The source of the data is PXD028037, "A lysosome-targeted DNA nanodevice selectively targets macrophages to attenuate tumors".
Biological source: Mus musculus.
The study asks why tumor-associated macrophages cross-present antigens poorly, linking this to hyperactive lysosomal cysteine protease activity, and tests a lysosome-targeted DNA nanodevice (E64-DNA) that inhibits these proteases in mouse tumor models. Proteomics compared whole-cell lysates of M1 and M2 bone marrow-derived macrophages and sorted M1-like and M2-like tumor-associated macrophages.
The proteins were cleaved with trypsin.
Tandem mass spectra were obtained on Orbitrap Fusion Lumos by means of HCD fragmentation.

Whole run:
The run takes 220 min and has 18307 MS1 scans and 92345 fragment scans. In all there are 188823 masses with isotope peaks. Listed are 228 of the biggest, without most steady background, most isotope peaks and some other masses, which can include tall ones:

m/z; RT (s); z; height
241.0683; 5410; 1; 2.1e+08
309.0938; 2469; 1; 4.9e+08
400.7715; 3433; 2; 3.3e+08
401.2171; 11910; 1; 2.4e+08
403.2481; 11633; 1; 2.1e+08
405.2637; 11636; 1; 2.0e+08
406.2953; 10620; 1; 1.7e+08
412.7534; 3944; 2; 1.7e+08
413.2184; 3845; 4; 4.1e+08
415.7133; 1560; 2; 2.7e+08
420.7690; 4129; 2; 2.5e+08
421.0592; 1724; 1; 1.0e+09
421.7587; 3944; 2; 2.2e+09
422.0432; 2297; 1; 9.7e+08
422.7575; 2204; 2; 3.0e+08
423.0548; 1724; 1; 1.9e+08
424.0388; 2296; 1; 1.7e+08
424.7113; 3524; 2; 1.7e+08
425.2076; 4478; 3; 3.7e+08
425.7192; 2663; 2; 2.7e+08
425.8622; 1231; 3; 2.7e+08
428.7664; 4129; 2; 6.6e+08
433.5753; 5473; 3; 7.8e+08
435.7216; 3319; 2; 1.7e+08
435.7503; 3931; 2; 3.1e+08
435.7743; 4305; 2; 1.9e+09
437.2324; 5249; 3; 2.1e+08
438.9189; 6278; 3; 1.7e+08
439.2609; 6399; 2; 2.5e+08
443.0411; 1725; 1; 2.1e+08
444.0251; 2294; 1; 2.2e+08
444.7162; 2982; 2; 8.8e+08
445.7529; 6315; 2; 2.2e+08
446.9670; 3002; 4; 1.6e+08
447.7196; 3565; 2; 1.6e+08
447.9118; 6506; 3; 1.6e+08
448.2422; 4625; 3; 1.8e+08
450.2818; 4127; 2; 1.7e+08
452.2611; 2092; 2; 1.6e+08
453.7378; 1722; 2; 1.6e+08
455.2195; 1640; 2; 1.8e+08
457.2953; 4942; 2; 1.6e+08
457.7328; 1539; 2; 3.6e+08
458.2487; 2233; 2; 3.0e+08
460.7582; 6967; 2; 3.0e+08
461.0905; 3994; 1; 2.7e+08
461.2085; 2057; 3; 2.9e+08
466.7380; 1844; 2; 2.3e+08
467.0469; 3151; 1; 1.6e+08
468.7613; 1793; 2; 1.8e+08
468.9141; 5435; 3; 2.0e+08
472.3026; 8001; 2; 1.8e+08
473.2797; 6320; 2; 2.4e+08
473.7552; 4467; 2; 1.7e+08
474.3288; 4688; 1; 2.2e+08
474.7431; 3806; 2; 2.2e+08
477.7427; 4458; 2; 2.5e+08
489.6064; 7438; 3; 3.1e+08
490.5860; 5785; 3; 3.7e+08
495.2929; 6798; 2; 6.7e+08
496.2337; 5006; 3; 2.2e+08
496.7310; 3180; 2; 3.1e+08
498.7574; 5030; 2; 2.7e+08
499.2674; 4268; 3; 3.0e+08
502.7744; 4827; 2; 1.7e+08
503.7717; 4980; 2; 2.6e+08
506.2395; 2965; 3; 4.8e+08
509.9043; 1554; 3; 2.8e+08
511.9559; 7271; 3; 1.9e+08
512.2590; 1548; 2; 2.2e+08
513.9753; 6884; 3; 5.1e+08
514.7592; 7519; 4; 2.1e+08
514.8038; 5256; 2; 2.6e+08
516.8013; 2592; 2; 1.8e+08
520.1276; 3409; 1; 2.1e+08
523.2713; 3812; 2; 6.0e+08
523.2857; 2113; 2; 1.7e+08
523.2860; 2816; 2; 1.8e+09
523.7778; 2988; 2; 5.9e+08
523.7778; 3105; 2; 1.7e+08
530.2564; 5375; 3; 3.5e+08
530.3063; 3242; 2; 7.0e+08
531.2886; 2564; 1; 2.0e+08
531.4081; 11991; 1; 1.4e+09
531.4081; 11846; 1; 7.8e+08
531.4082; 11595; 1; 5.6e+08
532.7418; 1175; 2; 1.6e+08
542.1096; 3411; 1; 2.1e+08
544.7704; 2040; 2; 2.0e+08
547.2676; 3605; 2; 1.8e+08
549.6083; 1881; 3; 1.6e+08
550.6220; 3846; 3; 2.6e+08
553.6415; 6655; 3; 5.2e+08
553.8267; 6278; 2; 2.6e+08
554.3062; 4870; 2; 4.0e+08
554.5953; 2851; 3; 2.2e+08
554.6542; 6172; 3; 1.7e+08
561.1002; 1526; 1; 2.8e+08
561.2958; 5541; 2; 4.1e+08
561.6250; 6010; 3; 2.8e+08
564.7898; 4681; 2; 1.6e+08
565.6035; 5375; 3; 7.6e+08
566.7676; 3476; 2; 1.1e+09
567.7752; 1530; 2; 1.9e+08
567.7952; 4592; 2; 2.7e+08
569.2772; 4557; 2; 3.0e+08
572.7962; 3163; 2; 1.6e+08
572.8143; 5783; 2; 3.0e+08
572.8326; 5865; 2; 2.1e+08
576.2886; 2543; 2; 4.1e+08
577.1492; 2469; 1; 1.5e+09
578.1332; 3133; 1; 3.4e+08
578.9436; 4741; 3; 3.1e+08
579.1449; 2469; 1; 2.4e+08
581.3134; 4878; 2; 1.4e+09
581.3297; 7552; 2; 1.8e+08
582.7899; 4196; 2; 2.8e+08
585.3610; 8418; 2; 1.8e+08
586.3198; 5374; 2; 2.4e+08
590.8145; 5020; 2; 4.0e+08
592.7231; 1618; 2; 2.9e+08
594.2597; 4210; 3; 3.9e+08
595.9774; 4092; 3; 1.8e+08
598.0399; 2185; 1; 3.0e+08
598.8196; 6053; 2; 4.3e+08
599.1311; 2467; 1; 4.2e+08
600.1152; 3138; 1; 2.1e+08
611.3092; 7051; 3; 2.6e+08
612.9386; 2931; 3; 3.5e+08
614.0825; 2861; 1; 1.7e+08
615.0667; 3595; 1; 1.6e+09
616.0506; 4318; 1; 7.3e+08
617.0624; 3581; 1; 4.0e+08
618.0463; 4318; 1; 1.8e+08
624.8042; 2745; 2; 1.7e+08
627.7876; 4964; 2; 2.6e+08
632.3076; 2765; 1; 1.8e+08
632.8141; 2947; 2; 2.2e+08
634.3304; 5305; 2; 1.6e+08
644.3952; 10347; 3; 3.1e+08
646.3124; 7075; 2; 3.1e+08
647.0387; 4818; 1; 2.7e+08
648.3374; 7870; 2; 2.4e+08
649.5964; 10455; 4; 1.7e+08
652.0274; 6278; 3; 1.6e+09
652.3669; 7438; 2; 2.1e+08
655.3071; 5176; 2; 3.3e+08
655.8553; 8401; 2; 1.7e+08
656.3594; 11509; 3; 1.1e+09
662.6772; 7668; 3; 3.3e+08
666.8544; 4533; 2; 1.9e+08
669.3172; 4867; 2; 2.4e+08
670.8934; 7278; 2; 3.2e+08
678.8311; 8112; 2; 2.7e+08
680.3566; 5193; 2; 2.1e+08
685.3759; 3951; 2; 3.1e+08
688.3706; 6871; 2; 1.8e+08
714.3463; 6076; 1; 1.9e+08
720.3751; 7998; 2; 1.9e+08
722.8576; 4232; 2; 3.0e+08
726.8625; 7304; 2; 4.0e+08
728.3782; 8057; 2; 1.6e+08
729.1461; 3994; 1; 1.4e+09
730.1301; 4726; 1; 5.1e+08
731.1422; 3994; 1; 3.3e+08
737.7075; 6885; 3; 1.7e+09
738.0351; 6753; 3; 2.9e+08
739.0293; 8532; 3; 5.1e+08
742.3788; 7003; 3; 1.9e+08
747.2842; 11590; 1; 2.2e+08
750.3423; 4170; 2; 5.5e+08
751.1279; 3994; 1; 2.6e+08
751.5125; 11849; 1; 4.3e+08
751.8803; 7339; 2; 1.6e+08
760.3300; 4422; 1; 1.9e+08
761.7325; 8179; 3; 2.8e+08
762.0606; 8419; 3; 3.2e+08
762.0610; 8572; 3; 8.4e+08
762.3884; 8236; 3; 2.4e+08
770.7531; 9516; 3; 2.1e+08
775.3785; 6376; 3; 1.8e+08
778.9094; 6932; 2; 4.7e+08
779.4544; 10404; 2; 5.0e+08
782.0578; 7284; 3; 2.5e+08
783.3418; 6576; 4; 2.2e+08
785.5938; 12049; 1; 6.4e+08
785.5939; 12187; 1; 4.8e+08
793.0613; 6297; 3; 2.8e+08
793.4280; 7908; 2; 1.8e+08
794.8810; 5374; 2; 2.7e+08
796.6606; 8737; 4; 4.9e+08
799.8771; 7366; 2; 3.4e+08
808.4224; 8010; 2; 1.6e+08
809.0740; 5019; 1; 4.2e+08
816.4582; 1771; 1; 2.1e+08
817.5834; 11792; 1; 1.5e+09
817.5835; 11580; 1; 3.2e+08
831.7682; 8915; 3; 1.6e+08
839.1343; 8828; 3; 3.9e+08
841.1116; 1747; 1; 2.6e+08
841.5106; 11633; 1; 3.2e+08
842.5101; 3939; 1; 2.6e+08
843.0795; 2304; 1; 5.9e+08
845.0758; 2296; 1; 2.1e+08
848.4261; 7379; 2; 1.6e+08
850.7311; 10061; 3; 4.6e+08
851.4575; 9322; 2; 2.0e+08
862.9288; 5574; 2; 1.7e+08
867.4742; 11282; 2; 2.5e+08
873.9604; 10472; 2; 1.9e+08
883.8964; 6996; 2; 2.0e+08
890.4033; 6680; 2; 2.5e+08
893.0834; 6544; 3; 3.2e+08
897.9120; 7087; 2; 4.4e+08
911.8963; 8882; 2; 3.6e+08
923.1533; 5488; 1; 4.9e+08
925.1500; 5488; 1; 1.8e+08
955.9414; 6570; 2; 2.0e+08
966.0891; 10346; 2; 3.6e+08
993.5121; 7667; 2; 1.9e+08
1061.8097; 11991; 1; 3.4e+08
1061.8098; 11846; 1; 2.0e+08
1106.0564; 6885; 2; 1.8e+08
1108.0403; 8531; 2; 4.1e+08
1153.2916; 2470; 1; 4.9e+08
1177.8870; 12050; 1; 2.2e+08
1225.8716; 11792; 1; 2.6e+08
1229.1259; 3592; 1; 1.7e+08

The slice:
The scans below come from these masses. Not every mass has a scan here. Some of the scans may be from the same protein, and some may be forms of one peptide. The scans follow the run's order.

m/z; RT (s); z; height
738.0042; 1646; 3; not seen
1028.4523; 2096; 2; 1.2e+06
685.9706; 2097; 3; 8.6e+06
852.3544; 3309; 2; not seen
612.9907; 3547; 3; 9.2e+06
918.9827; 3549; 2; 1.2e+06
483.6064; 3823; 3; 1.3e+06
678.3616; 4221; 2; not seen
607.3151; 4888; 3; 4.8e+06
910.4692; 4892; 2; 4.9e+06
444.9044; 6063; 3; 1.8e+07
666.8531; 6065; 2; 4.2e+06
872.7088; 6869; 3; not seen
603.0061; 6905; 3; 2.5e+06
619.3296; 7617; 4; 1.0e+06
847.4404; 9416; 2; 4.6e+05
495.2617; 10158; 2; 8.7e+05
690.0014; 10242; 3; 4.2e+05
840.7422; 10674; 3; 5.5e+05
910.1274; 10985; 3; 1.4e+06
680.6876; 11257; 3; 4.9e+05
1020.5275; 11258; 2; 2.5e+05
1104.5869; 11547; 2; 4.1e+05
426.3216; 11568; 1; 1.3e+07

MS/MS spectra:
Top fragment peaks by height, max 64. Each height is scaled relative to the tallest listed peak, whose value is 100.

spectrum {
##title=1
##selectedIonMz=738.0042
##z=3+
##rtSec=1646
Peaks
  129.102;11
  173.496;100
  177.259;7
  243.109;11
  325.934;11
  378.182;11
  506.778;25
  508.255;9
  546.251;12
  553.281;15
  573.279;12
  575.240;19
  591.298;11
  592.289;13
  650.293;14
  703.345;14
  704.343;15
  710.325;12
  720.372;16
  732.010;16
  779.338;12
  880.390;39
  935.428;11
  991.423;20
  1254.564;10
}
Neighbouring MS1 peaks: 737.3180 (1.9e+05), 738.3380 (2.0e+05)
Peptide: RSSEDKQEMLQTEGSQC[Carbamidomethyl]AK
ID confidence: strong
Peak labels: y1-H2O at 129.10; y3 at 378.18; b9^2 at 546.25; b5 at 575.24; y6 at 650.29; b6 at 703.35; parent-H2O^3 at 732.01; y7 at 779.34; y8 at 880.39; y9-NH3 at 991.42

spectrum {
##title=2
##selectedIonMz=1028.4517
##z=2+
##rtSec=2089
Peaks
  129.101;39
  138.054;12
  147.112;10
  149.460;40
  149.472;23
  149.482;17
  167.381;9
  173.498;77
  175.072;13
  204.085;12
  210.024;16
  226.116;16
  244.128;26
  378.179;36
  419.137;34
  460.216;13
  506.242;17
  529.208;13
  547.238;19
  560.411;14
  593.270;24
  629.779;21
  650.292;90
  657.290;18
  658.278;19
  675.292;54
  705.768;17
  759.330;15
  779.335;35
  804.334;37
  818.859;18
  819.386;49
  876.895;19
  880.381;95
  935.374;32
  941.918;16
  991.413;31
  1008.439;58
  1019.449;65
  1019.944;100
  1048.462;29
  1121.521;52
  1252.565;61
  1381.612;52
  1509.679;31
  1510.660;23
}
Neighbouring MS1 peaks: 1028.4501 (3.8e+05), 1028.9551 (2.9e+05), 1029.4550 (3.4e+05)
Against scan 1, the neutral mass is about 156.10 Da lighter. Shared peaks include scan 1's y3, y6, y7 and y8. Moved by the same mass: scan 1's b5 to 419.14 (b4 here), b6 to 547.24 (b5 here).
Peptide: SSEDKQEMLQTEGSQC[Carbamidomethyl]AK
ID confidence: very strong
Peak labels: y1-H2O at 129.10; y1 at 147.11; b2 at 175.07; int DK at 244.13; y3 at 378.18; b4 at 419.14; y4 at 506.24; b5 at 547.24; y5 at 593.27; y6 at 650.29; b6 at 675.29; y7 at 779.34; b7 at 804.33; y14^2 at 819.39; y15^2 at 876.90; y8 at 880.38; b8 at 935.37; y9-NH3 at 991.41; y9 at 1008.44; parent-H2O^2 at 1019.45; parent-NH3^2 at 1019.94; b9 at 1048.46; y10 at 1121.52; y11 at 1252.57; y12 at 1381.61

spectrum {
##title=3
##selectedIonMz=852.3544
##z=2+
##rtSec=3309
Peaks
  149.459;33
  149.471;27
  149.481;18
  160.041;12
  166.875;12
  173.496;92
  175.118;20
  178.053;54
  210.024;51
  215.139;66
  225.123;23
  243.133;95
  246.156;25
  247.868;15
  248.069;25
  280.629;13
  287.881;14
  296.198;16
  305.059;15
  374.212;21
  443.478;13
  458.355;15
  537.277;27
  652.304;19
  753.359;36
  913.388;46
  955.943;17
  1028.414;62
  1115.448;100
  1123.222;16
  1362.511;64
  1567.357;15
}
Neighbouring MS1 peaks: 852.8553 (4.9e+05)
Peptide: ELVSC[Carbamidomethyl]SN[Deamidated]C[Carbamidomethyl]TDYQAR
ID confidence: very strong
Peak labels: y1 at 175.12; a2 at 215.14; b2-H2O at 225.12; b2 at 243.13; y2 at 246.16; int SC[Carbamidomethyl] at 248.07; y3 at 374.21; y4 at 537.28; y5 at 652.30; y6 at 753.36; y7 at 913.39; y8 at 1028.41; y9 at 1115.45; y11 at 1362.51

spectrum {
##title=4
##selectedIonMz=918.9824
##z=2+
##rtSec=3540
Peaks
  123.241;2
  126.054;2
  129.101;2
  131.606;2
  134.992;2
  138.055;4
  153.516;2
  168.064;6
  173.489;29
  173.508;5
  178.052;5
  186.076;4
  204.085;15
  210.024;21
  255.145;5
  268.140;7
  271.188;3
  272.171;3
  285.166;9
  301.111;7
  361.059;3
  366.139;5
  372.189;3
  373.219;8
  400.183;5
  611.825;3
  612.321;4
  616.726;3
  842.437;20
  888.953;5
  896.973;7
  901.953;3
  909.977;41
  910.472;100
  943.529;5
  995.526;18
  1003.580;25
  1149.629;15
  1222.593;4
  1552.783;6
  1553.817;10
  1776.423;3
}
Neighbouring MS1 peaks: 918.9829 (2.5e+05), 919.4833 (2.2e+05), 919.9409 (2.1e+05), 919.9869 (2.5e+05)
Peptide: QRPASLVQDTAPAETPR
ID confidence: strong
Peak labels: y2-NH3 at 255.15; b2-NH3 at 268.14; y2 at 272.17; b2 at 285.17; y3 at 373.22; y8 at 842.44; parent-H2O^2 at 909.98; parent-NH3^2 at 910.47; b9 at 995.53; y15 at 1552.78

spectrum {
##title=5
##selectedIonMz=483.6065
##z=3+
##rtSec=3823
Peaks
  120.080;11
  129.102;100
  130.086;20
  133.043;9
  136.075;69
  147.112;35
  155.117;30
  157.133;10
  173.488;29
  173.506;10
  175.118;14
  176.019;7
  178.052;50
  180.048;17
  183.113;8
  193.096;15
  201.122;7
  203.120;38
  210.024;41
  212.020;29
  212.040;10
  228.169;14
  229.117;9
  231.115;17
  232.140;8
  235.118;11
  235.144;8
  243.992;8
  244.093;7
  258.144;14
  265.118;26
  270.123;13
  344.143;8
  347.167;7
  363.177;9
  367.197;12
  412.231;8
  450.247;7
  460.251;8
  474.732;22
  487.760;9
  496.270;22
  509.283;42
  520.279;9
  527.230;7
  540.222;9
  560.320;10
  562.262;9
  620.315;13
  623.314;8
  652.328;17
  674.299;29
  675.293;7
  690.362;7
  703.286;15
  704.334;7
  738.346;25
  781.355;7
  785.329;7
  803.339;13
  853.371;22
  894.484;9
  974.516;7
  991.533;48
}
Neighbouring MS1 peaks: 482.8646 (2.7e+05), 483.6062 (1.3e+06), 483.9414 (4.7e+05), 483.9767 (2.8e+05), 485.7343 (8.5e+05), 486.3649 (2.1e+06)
Peptide: VMVKPGSIQPHQK
ID confidence: very strong
Peak labels: y1-H2O at 129.10; y1-NH3 at 130.09; y1 at 147.11; a2 at 203.12; b2 at 231.12; y2-NH3 at 258.14; int QPH at 363.18; y6-NH3^2 at 367.20; y3 at 412.23; y9-NH3^2 at 487.76; y9^2 at 496.27; y4 at 509.28; y10^2 at 560.32; y5-NH3 at 620.32; y8 at 894.48; y9-NH3 at 974.52; y9 at 991.53

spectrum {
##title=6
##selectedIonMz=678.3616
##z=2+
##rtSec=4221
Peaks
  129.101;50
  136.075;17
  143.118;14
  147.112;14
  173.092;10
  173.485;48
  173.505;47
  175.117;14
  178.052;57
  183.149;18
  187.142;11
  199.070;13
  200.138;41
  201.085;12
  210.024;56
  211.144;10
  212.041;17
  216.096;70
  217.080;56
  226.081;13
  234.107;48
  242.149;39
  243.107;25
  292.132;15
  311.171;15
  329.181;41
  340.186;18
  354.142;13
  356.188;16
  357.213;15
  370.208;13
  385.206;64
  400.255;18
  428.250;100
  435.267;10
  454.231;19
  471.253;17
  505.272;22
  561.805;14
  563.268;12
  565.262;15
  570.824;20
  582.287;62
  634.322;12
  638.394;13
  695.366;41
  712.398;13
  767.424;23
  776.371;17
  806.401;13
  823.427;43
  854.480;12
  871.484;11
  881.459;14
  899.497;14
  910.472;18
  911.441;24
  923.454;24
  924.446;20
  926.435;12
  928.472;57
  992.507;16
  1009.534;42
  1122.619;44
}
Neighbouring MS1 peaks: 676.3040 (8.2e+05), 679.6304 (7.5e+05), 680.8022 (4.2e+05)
Peptide: AKEVPLENQLQS
ID confidence: very strong
Peak labels: b2 at 200.14; y2-H2O at 216.10; y2-NH3 at 217.08; y2 at 234.11; b3-H2O at 311.17; b3 at 329.18; int PLE at 340.19; int KEV at 357.21; int QLQ at 370.21; a4 at 400.26; b4 at 428.25; int PLEN at 454.23; b9^2 at 505.27; b10^2 at 561.81; int PLENQ at 582.29; y11-NH3^2 at 634.32; b6 at 638.39; int PLENQL at 695.37; b7 at 767.42; b8 at 881.46; y8-H2O at 910.47; y8-NH3 at 911.44; y8 at 928.47; b9-NH3 at 992.51; b9 at 1009.53; b10 at 1122.62

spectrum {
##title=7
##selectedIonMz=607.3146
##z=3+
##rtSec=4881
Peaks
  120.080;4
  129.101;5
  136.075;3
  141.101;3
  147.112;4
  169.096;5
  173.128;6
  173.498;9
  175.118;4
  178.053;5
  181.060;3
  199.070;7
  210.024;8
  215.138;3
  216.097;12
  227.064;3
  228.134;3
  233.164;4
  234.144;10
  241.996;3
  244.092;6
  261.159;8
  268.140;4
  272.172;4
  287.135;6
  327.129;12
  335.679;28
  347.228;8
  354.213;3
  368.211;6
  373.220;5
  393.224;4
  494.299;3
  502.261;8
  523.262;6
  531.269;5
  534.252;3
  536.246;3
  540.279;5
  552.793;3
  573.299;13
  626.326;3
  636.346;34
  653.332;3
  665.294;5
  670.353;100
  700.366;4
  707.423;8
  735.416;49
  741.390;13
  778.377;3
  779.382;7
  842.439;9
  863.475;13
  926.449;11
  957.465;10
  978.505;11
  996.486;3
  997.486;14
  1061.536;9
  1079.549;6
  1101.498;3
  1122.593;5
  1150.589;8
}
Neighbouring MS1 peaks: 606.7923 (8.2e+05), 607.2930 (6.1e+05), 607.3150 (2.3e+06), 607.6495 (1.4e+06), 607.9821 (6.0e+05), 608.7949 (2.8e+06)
Against scan 4, the neutral mass is about 17.03 Da lighter. Recurring here: that scan's y2, y3 and y8. Shifted by that mass: that scan's b2 to 268.14, b9 to 978.51.
Peptide: [Gln->pyro-Glu]-QRPASLVQDTAPAETPR
ID confidence: very strong
Peak labels: int PA-CO at 141.10; int PA at 169.10; y1 at 175.12; int QD-CO at 216.10; int VQ at 228.13; int QD at 244.09; b2 at 268.14; y2 at 272.17; y6^2 at 335.68; b7^2 at 368.21; y3 at 373.22; y4 at 502.26; b5 at 523.26; b10-H2O^2 at 531.27; b10^2 at 540.28; y5 at 573.30; b6 at 636.35; y6-NH3 at 653.33; y6 at 670.35; a7 at 707.42; b7 at 735.42; y7 at 741.39; y8 at 842.44; b8 at 863.48; y9 at 957.47; b9 at 978.51; b10-H2O at 1061.54; b10 at 1079.55; a11 at 1122.59; b11 at 1150.59

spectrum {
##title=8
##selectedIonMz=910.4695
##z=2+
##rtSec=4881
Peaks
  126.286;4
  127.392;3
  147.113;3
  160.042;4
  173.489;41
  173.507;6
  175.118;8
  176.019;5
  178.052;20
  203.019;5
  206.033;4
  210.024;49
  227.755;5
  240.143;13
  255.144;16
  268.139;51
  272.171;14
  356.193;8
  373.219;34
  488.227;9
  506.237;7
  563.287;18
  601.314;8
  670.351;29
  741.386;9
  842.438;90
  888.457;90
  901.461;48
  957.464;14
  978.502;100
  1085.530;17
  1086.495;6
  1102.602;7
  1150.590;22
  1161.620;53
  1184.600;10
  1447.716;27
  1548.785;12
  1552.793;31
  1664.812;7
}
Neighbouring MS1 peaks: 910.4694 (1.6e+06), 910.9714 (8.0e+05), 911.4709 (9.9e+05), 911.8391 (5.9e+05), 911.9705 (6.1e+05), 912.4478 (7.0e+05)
Same neutral mass as scan 7, at another charge and at about the same time. Shared peaks include that scan's b11, y1, y2, y3, y6, y7, y8 and y9.
Peptide: [Gln->pyro-Glu]-QRPASLVQDTAPAETPR
ID confidence: very strong
Peak labels: y1 at 175.12; a2 at 240.14; y2-NH3 at 255.14; b2 at 268.14; y2 at 272.17; y3-NH3 at 356.19; y3 at 373.22; b5-NH3 at 506.24; y6 at 670.35; y7 at 741.39; y8 at 842.44; parent-H2O^2 at 901.46; y9 at 957.46; b9 at 978.50; y10 at 1085.53; b11 at 1150.59; y11 at 1184.60; b14 at 1447.72; b15 at 1548.79; y15 at 1552.79

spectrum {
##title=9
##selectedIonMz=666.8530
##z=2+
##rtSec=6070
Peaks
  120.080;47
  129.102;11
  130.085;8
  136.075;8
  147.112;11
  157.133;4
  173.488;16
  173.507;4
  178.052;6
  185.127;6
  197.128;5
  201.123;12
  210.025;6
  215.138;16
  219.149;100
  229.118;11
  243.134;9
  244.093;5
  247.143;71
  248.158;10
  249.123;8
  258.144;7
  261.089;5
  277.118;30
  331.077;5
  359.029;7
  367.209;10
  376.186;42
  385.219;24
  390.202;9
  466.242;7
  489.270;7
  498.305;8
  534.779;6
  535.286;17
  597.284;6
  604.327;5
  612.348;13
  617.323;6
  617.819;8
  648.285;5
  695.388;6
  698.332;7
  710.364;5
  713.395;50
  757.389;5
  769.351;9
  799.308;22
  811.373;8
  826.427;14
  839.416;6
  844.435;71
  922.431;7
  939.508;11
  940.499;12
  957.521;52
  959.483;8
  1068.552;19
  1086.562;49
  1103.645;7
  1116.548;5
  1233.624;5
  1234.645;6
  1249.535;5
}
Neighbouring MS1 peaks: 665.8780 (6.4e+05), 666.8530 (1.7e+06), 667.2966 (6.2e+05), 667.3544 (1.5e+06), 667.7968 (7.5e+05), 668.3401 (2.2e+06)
Peptide: VFELMTNLHTK
ID confidence: very strong
Peak labels: imm F at 120.08; y1-H2O at 129.10; y1-NH3 at 130.09; y1 at 147.11; int EL-CO at 215.14; a2 at 219.15; int EL at 243.13; b2 at 247.14; y2 at 248.16; int FE-CO at 249.12; int FE at 277.12; y3-H2O at 367.21; b3 at 376.19; y3 at 385.22; int FEL at 390.20; int TNLH at 466.24; b4 at 489.27; y4 at 498.31; y9-H2O^2 at 534.78; y5 at 612.35; y10^2 at 617.32; y10^2 13C at 617.82; y6-H2O at 695.39; y6 at 713.40; y7-H2O at 826.43; y7 at 844.44; y8-H2O at 939.51; y8-NH3 at 940.50; y8 at 957.52; y9-H2O at 1068.55; y9 at 1086.56; y10 at 1233.62

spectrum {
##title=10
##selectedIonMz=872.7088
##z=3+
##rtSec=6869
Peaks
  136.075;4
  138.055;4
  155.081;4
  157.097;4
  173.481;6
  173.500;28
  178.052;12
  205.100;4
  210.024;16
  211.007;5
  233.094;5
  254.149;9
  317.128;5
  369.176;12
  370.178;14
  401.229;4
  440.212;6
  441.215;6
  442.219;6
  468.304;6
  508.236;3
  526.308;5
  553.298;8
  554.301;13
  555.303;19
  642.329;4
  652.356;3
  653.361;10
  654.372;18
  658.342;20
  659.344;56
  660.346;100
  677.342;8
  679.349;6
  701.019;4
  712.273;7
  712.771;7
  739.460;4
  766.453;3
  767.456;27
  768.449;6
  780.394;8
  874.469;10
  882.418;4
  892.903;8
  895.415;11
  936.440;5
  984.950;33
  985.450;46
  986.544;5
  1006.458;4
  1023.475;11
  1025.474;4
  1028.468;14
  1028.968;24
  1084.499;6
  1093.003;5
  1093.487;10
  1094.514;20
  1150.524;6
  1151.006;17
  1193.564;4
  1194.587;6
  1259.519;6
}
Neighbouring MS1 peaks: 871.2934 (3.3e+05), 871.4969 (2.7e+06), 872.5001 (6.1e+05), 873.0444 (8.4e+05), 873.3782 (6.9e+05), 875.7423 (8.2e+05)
Peptide: VGC[Carbamidomethyl]DESPSPSEQQVAQDTEEVFR with a sodium ion in place of a proton (+21.982 Da) (unlocalised)
ID confidence: strong
Peak labels: b2 at 157.10; b3 at 317.13; y5 at 679.35; y6 at 780.39; y15^2 at 892.90; y7 at 895.42; y17^2 at 984.95; y17^2 13C at 985.45; y8-NH3 at 1006.46; y8 at 1023.48; y18^2 at 1028.47; y18^2 13C at 1028.97; y19^2 at 1093.00; y9 at 1094.51; y10 at 1193.56

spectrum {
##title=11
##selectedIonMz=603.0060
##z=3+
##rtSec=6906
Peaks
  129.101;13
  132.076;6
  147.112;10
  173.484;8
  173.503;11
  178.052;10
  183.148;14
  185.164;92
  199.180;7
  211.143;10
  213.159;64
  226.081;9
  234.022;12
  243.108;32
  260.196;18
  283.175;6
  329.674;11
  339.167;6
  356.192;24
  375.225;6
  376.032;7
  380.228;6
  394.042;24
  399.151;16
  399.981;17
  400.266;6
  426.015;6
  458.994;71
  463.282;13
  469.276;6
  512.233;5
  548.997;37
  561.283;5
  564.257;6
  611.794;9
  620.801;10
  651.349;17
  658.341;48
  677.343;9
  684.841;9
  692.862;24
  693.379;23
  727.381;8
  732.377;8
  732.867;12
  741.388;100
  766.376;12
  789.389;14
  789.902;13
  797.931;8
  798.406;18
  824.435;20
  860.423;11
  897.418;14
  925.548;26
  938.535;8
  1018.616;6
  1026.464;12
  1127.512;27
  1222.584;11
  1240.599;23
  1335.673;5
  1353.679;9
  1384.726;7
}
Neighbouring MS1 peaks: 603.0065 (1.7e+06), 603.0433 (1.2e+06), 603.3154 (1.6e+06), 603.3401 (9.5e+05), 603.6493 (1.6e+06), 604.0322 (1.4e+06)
Peptide: VILPPGKELAMPGEDLK
ID confidence: very strong
Peak labels: y1-H2O at 129.10; y1 at 147.11; a2 at 185.16; b2 at 213.16; y2 at 260.20; int PGK at 283.18; y6^2 at 329.67; y3 at 375.23; int PPGK at 380.23; int PGED at 399.15; int PGEDL at 512.23; y5 at 561.28; y6 at 658.34; y13^2 at 692.86; y14-H2O^2 at 732.38; y14-NH3^2 at 732.87; y14^2 at 741.39; y7 at 789.39; y15^2 at 797.93; y8 at 860.42; b10 at 1018.62; y13 at 1384.73
Probable second peptide in the scan: VINQILTEMDGMSTKK [z=3] - y6 at 651.35; y7 at 766.38; y8 at 897.42; y9 at 1026.46; y10 at 1127.51; y11 at 1240.60; y12 at 1353.68

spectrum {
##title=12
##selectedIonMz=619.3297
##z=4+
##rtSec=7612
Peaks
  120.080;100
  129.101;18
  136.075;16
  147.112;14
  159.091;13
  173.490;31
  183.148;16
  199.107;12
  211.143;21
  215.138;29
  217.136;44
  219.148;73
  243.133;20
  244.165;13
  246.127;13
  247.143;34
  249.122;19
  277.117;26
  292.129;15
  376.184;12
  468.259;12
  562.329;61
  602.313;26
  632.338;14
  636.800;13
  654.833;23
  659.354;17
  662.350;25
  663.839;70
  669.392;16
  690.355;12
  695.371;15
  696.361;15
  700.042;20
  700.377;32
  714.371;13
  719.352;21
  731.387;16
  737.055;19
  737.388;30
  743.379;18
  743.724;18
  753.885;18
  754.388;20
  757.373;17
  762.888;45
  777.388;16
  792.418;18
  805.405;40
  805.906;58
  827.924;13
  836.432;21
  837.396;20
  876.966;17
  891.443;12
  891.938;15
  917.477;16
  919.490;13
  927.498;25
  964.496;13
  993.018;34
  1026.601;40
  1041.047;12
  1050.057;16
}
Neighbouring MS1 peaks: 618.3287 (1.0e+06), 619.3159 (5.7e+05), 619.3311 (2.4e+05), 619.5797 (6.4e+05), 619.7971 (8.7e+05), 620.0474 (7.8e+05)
Peptide: VFELMTNLHTKLEGFHTQISK with an M+1 precursor
ID confidence: moderate
Peak labels: imm F at 120.08; y1-H2O at 129.10; y1 at 147.11; a2 at 219.15; b2 at 247.14; b3 at 376.18; y17^3 at 662.35; y6-H2O at 695.37; y6-NH3 at 696.36; y18^3 at 700.04; y18^3 13C at 700.38; y15^2 at 876.97; y8 at 917.48; y16^2 at 927.50; y17^2 at 993.02; y18-NH3^2 at 1041.05

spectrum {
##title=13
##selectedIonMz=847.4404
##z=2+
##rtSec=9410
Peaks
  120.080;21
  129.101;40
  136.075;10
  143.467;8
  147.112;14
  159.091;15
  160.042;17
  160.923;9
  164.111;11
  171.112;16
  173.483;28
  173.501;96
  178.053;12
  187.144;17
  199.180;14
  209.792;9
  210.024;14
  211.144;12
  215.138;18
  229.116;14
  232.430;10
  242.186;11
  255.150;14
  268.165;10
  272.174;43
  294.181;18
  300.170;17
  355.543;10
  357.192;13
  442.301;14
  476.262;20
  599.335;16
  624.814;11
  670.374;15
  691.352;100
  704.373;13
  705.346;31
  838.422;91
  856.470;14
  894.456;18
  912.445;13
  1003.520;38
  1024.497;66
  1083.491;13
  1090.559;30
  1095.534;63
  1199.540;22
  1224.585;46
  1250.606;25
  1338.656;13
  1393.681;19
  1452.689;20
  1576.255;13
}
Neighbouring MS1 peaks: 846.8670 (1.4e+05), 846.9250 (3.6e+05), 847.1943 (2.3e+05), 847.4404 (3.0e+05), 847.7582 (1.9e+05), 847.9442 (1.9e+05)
Peptide: KLDLEAWFPGSGAFR
ID confidence: strong
Peak labels: imm F at 120.08; imm W at 159.09; int LD at 229.12; b2 at 242.19; b5 at 599.34; b6 at 670.37; y7 at 691.35; y8 at 838.42; b8 at 1003.52; y9 at 1024.50; y10 at 1095.53; y11 at 1224.59; y13 at 1452.69

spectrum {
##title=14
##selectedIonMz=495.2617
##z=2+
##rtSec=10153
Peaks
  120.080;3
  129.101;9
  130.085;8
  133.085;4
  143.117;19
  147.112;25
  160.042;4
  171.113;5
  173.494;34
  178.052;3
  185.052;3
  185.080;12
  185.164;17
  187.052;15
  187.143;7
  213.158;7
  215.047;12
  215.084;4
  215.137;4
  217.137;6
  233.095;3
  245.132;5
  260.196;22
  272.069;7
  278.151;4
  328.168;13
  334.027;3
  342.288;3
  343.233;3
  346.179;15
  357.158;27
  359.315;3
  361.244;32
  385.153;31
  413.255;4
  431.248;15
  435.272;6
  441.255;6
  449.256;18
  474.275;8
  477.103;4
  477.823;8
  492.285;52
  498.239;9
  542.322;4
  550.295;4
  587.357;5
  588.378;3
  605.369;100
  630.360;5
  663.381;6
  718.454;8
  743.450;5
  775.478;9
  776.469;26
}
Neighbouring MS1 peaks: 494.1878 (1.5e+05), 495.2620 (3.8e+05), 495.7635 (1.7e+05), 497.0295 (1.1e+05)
Peptide: C[Pyro-carbamidomethyl]AGLLMTLK
ID confidence: moderate
Peak labels: y1-H2O at 129.10; y1-NH3 at 130.09; int GL-CO at 143.12; y1 at 147.11; int GL at 171.11; a2 at 187.05; int TL-CO at 187.14; b2 at 215.05; int MT-H2O at 215.08; int TL at 215.14; int LM-CO at 217.14; int MT at 233.10; int LM at 245.13; y2 at 260.20; b3 at 272.07; int LMT-H2O at 328.17; y3-H2O at 343.23; int LMT at 346.18; a4 at 357.16; y3 at 361.24; b4 at 385.15; y4-H2O at 474.28; y4 at 492.29; b5 at 498.24; y5-H2O at 587.36; y5 at 605.37; y6 at 718.45; y7 at 775.48

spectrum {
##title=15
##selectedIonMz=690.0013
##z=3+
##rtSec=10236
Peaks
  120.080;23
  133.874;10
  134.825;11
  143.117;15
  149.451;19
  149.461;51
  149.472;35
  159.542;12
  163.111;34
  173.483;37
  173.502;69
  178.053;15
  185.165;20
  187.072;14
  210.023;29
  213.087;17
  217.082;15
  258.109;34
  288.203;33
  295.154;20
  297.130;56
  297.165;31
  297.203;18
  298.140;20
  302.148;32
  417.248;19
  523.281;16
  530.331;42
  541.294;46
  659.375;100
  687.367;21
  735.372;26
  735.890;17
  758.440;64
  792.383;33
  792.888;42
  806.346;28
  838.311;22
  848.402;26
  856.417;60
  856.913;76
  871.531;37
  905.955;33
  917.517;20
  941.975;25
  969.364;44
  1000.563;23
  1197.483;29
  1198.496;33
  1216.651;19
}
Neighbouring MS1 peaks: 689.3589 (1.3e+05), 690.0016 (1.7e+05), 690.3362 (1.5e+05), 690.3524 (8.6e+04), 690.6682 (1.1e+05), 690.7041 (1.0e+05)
Peptide: ADAVQDSEMVELVELEIR and a sodium ion in place of a proton (+21.982 Da), position not fixed by the fragments
ID confidence: strong
Peak labels: b2 at 187.07; b3 at 258.11; y2 at 288.20; y3 at 417.25; y4 at 530.33; y5 at 659.38; y6 at 758.44; y13^2 at 792.38; y13^2 13C at 792.89; b8 at 838.31; y14^2 at 856.42; y14^2 13C at 856.91; y7 at 871.53; y15^2 at 905.96; b9 at 969.36; y8 at 1000.56; b11 at 1197.48; b11 13C at 1198.50

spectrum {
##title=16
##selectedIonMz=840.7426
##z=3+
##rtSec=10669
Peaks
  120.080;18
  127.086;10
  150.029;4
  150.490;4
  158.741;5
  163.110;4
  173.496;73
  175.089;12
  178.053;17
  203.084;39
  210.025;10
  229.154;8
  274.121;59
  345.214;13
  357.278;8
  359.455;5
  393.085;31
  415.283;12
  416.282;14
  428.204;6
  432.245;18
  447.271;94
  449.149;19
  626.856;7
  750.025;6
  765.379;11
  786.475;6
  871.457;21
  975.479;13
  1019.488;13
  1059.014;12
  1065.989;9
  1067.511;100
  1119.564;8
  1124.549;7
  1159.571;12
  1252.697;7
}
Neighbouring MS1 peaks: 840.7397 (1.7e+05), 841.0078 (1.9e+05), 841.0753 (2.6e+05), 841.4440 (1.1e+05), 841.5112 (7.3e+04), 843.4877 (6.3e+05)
Peptide: AMALPSSGEGLAFFTFPNIDSPTK plus a sodium ion in place of a proton (+21.982 Da), site not determined
ID confidence: weak
Peak labels: imm F at 120.08; a2 at 175.09; b2 at 203.08; b3 at 274.12; y3 at 345.21; y4 at 432.25; y8 at 871.46; y18^2 at 975.48; y20-NH3^2 at 1059.01; y20^2 at 1067.51; y10 at 1119.56; y22^2 at 1159.57

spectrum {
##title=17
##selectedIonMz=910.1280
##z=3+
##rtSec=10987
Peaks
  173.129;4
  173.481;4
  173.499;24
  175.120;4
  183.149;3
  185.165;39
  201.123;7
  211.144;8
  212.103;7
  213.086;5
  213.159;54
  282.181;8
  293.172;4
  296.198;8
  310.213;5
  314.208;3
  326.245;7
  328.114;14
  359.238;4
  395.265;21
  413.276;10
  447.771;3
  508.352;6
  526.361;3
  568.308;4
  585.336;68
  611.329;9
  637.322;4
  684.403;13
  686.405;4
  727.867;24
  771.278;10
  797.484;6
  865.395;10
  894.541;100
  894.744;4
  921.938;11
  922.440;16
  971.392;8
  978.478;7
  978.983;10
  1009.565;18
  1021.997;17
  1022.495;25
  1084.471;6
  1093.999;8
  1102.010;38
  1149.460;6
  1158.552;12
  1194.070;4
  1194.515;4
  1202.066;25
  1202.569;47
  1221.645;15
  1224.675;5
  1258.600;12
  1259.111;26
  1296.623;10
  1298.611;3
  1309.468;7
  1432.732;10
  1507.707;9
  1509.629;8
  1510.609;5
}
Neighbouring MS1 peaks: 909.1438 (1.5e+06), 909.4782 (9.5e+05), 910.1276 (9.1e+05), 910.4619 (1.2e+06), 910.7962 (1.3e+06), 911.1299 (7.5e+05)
Peptide: VLLSIC[Carbamidomethyl]SLLC[Carbamidomethyl]DPNPDDPLVPEIAR with a sodium ion in place of a proton (+21.982 Da) (unlocalised)
ID confidence: strong
Peak labels: int LS-CO at 173.13; y1 at 175.12; int PL-CO at 183.15; a2 at 185.17; int LS at 201.12; int PL at 211.14; int PN at 212.10; int PD at 213.09; b2 at 213.16; y5^2 at 293.17; int LLS-H2O at 296.20; int PLV at 310.21; int LLS at 314.21; b3 at 326.25; int PDD at 328.11; y3 at 359.24; b4-H2O at 395.27; b4 at 413.28; y8^2 at 447.77; b5-H2O at 508.35; b5 at 526.36; y5-NH3 at 568.31; y5 at 585.34; y11^2 at 611.33; int PDDPLV at 637.32; y6 at 684.40; y7 at 797.48; y15^2 at 865.40; y8 at 894.54; y16^2 at 921.94; y16^2 13C at 922.44; y17^2 at 978.48; y17^2 13C at 978.98; y9 at 1009.57; y18^2 at 1022.00; y18^2 13C at 1022.50; y19^2 at 1102.01; y20^2 at 1158.55; y21^2 at 1202.07; y21^2 13C at 1202.57; y11 at 1221.65; y22^2 at 1258.60; y22^2 13C at 1259.11; b11 at 1296.62; y13 at 1432.73; b13 at 1507.71

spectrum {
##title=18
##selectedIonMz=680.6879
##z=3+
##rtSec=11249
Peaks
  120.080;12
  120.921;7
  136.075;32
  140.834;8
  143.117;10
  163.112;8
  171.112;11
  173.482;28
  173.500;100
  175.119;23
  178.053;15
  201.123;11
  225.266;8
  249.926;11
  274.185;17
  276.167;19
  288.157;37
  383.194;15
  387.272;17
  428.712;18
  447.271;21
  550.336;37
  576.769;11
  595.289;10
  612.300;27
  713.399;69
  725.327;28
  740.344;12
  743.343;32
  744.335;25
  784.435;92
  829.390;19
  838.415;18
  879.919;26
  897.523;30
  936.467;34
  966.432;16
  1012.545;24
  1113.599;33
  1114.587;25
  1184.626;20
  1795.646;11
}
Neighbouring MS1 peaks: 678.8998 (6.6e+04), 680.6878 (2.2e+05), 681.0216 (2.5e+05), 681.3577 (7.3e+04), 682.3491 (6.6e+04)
Peptide: QALSPDMLATDLAYYLVR
ID confidence: very strong
Peak labels: imm Y at 136.08; y1 at 175.12; int LS at 201.12; y2 at 274.19; b4-NH3 at 383.19; y3 at 387.27; y4 at 550.34; b6 at 612.30; y5 at 713.40; b7-H2O at 725.33; b7 at 743.34; y6 at 784.44; b8-H2O at 838.42; y7 at 897.52; y8 at 1012.55; y9 at 1113.60; y10 at 1184.63

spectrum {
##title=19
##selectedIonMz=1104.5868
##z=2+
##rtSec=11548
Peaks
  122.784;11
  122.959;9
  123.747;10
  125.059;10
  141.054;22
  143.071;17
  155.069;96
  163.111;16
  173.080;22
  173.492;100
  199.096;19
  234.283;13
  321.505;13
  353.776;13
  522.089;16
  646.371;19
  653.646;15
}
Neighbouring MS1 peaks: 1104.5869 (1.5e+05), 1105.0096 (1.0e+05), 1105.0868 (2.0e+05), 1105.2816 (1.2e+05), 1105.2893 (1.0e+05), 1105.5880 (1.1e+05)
Peptide: GNVMSTSKPLAFSIERIMAR
ID confidence: weak
Peak labels: y5 at 646.37

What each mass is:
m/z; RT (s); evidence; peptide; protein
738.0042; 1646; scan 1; RSSEDKQEMLQTEGSQC[Carbamidomethyl]AK; Atp6v1h
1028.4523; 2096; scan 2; SSEDKQEMLQTEGSQC[Carbamidomethyl]AK; Atp6v1h
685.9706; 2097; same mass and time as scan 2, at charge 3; SSEDKQEMLQTEGSQC[Carbamidomethyl]AK; Atp6v1h
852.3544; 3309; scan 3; ELVSC[Carbamidomethyl]SN[Deamidated]C[Carbamidomethyl]TDYQAR; Sars1
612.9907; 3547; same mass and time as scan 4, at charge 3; QRPASLVQDTAPAETPR; Hmox1
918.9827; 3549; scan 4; QRPASLVQDTAPAETPR; Hmox1
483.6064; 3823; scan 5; VMVKPGSIQPHQK; Tufm
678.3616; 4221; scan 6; AKEVPLENQLQS; Sars1
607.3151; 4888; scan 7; [Gln->pyro-Glu]-QRPASLVQDTAPAETPR; Hmox1
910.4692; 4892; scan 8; [Gln->pyro-Glu]-QRPASLVQDTAPAETPR; Hmox1
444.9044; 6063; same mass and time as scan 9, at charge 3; VFELMTNLHTK; Psme1
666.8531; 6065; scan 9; VFELMTNLHTK; Psme1
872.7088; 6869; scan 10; VGC[Carbamidomethyl]DESPSPSEQQVAQDTEEVFR + a sodium ion in place of a proton (+21.982 Da) (site open); Bak1
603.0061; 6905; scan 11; VILPPGKELAMPGEDLK; Tufm
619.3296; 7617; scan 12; VFELMTNLHTKLEGFHTQISK with an M+1 precursor (uncertain); Psme1, if the peptide is right
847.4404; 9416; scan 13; KLDLEAWFPGSGAFR; Sars1
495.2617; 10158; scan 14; C[Pyro-carbamidomethyl]AGLLMTLK (uncertain); Asl, if the peptide is right
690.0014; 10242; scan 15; ADAVQDSEMVELVELEIR and a sodium ion in place of a proton (+21.982 Da), position not fixed by the fragments; Tufm
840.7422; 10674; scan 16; AMALPSSGEGLAFFTFPNIDSPTK, carrying a sodium ion in place of a proton (+21.982 Da) at an undetermined site (only a guess); Hmox1, if the peptide is right
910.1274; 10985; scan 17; VLLSIC[Carbamidomethyl]SLLC[Carbamidomethyl]DPNPDDPLVPEIAR and a sodium ion in place of a proton (+21.982 Da), position not fixed by the fragments; Ube2d3 (or a close relative)
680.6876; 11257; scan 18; QALSPDMLATDLAYYLVR; Asl
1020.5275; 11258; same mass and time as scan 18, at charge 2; QALSPDMLATDLAYYLVR; Asl
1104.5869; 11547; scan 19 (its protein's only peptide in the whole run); GNVMSTSKPLAFSIERIMAR (uncertain); Fezf1, if the peptide is right (rests on one peptide)
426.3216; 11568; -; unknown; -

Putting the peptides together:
- Scans 1 and 2: 2 peptides of V-type proton ATPase subunit H (Atp6v1h, Q8BVE3). These scans cover residues 57-75 of its 483 residues.
- Scans 3, 6 and 13: 3 peptides of Serine--tRNA ligase, cytoplasmic (Sars1, P26638). These scans cover residues 376-404 and 495-506 of its 512 residues.
- Scans 5, 11 and 15: 3 peptides of Elongation factor Tu, mitochondrial (Tufm, Q8BFR5). These scans cover residues 183-200, 339-351 and 389-405 of its 452 residues.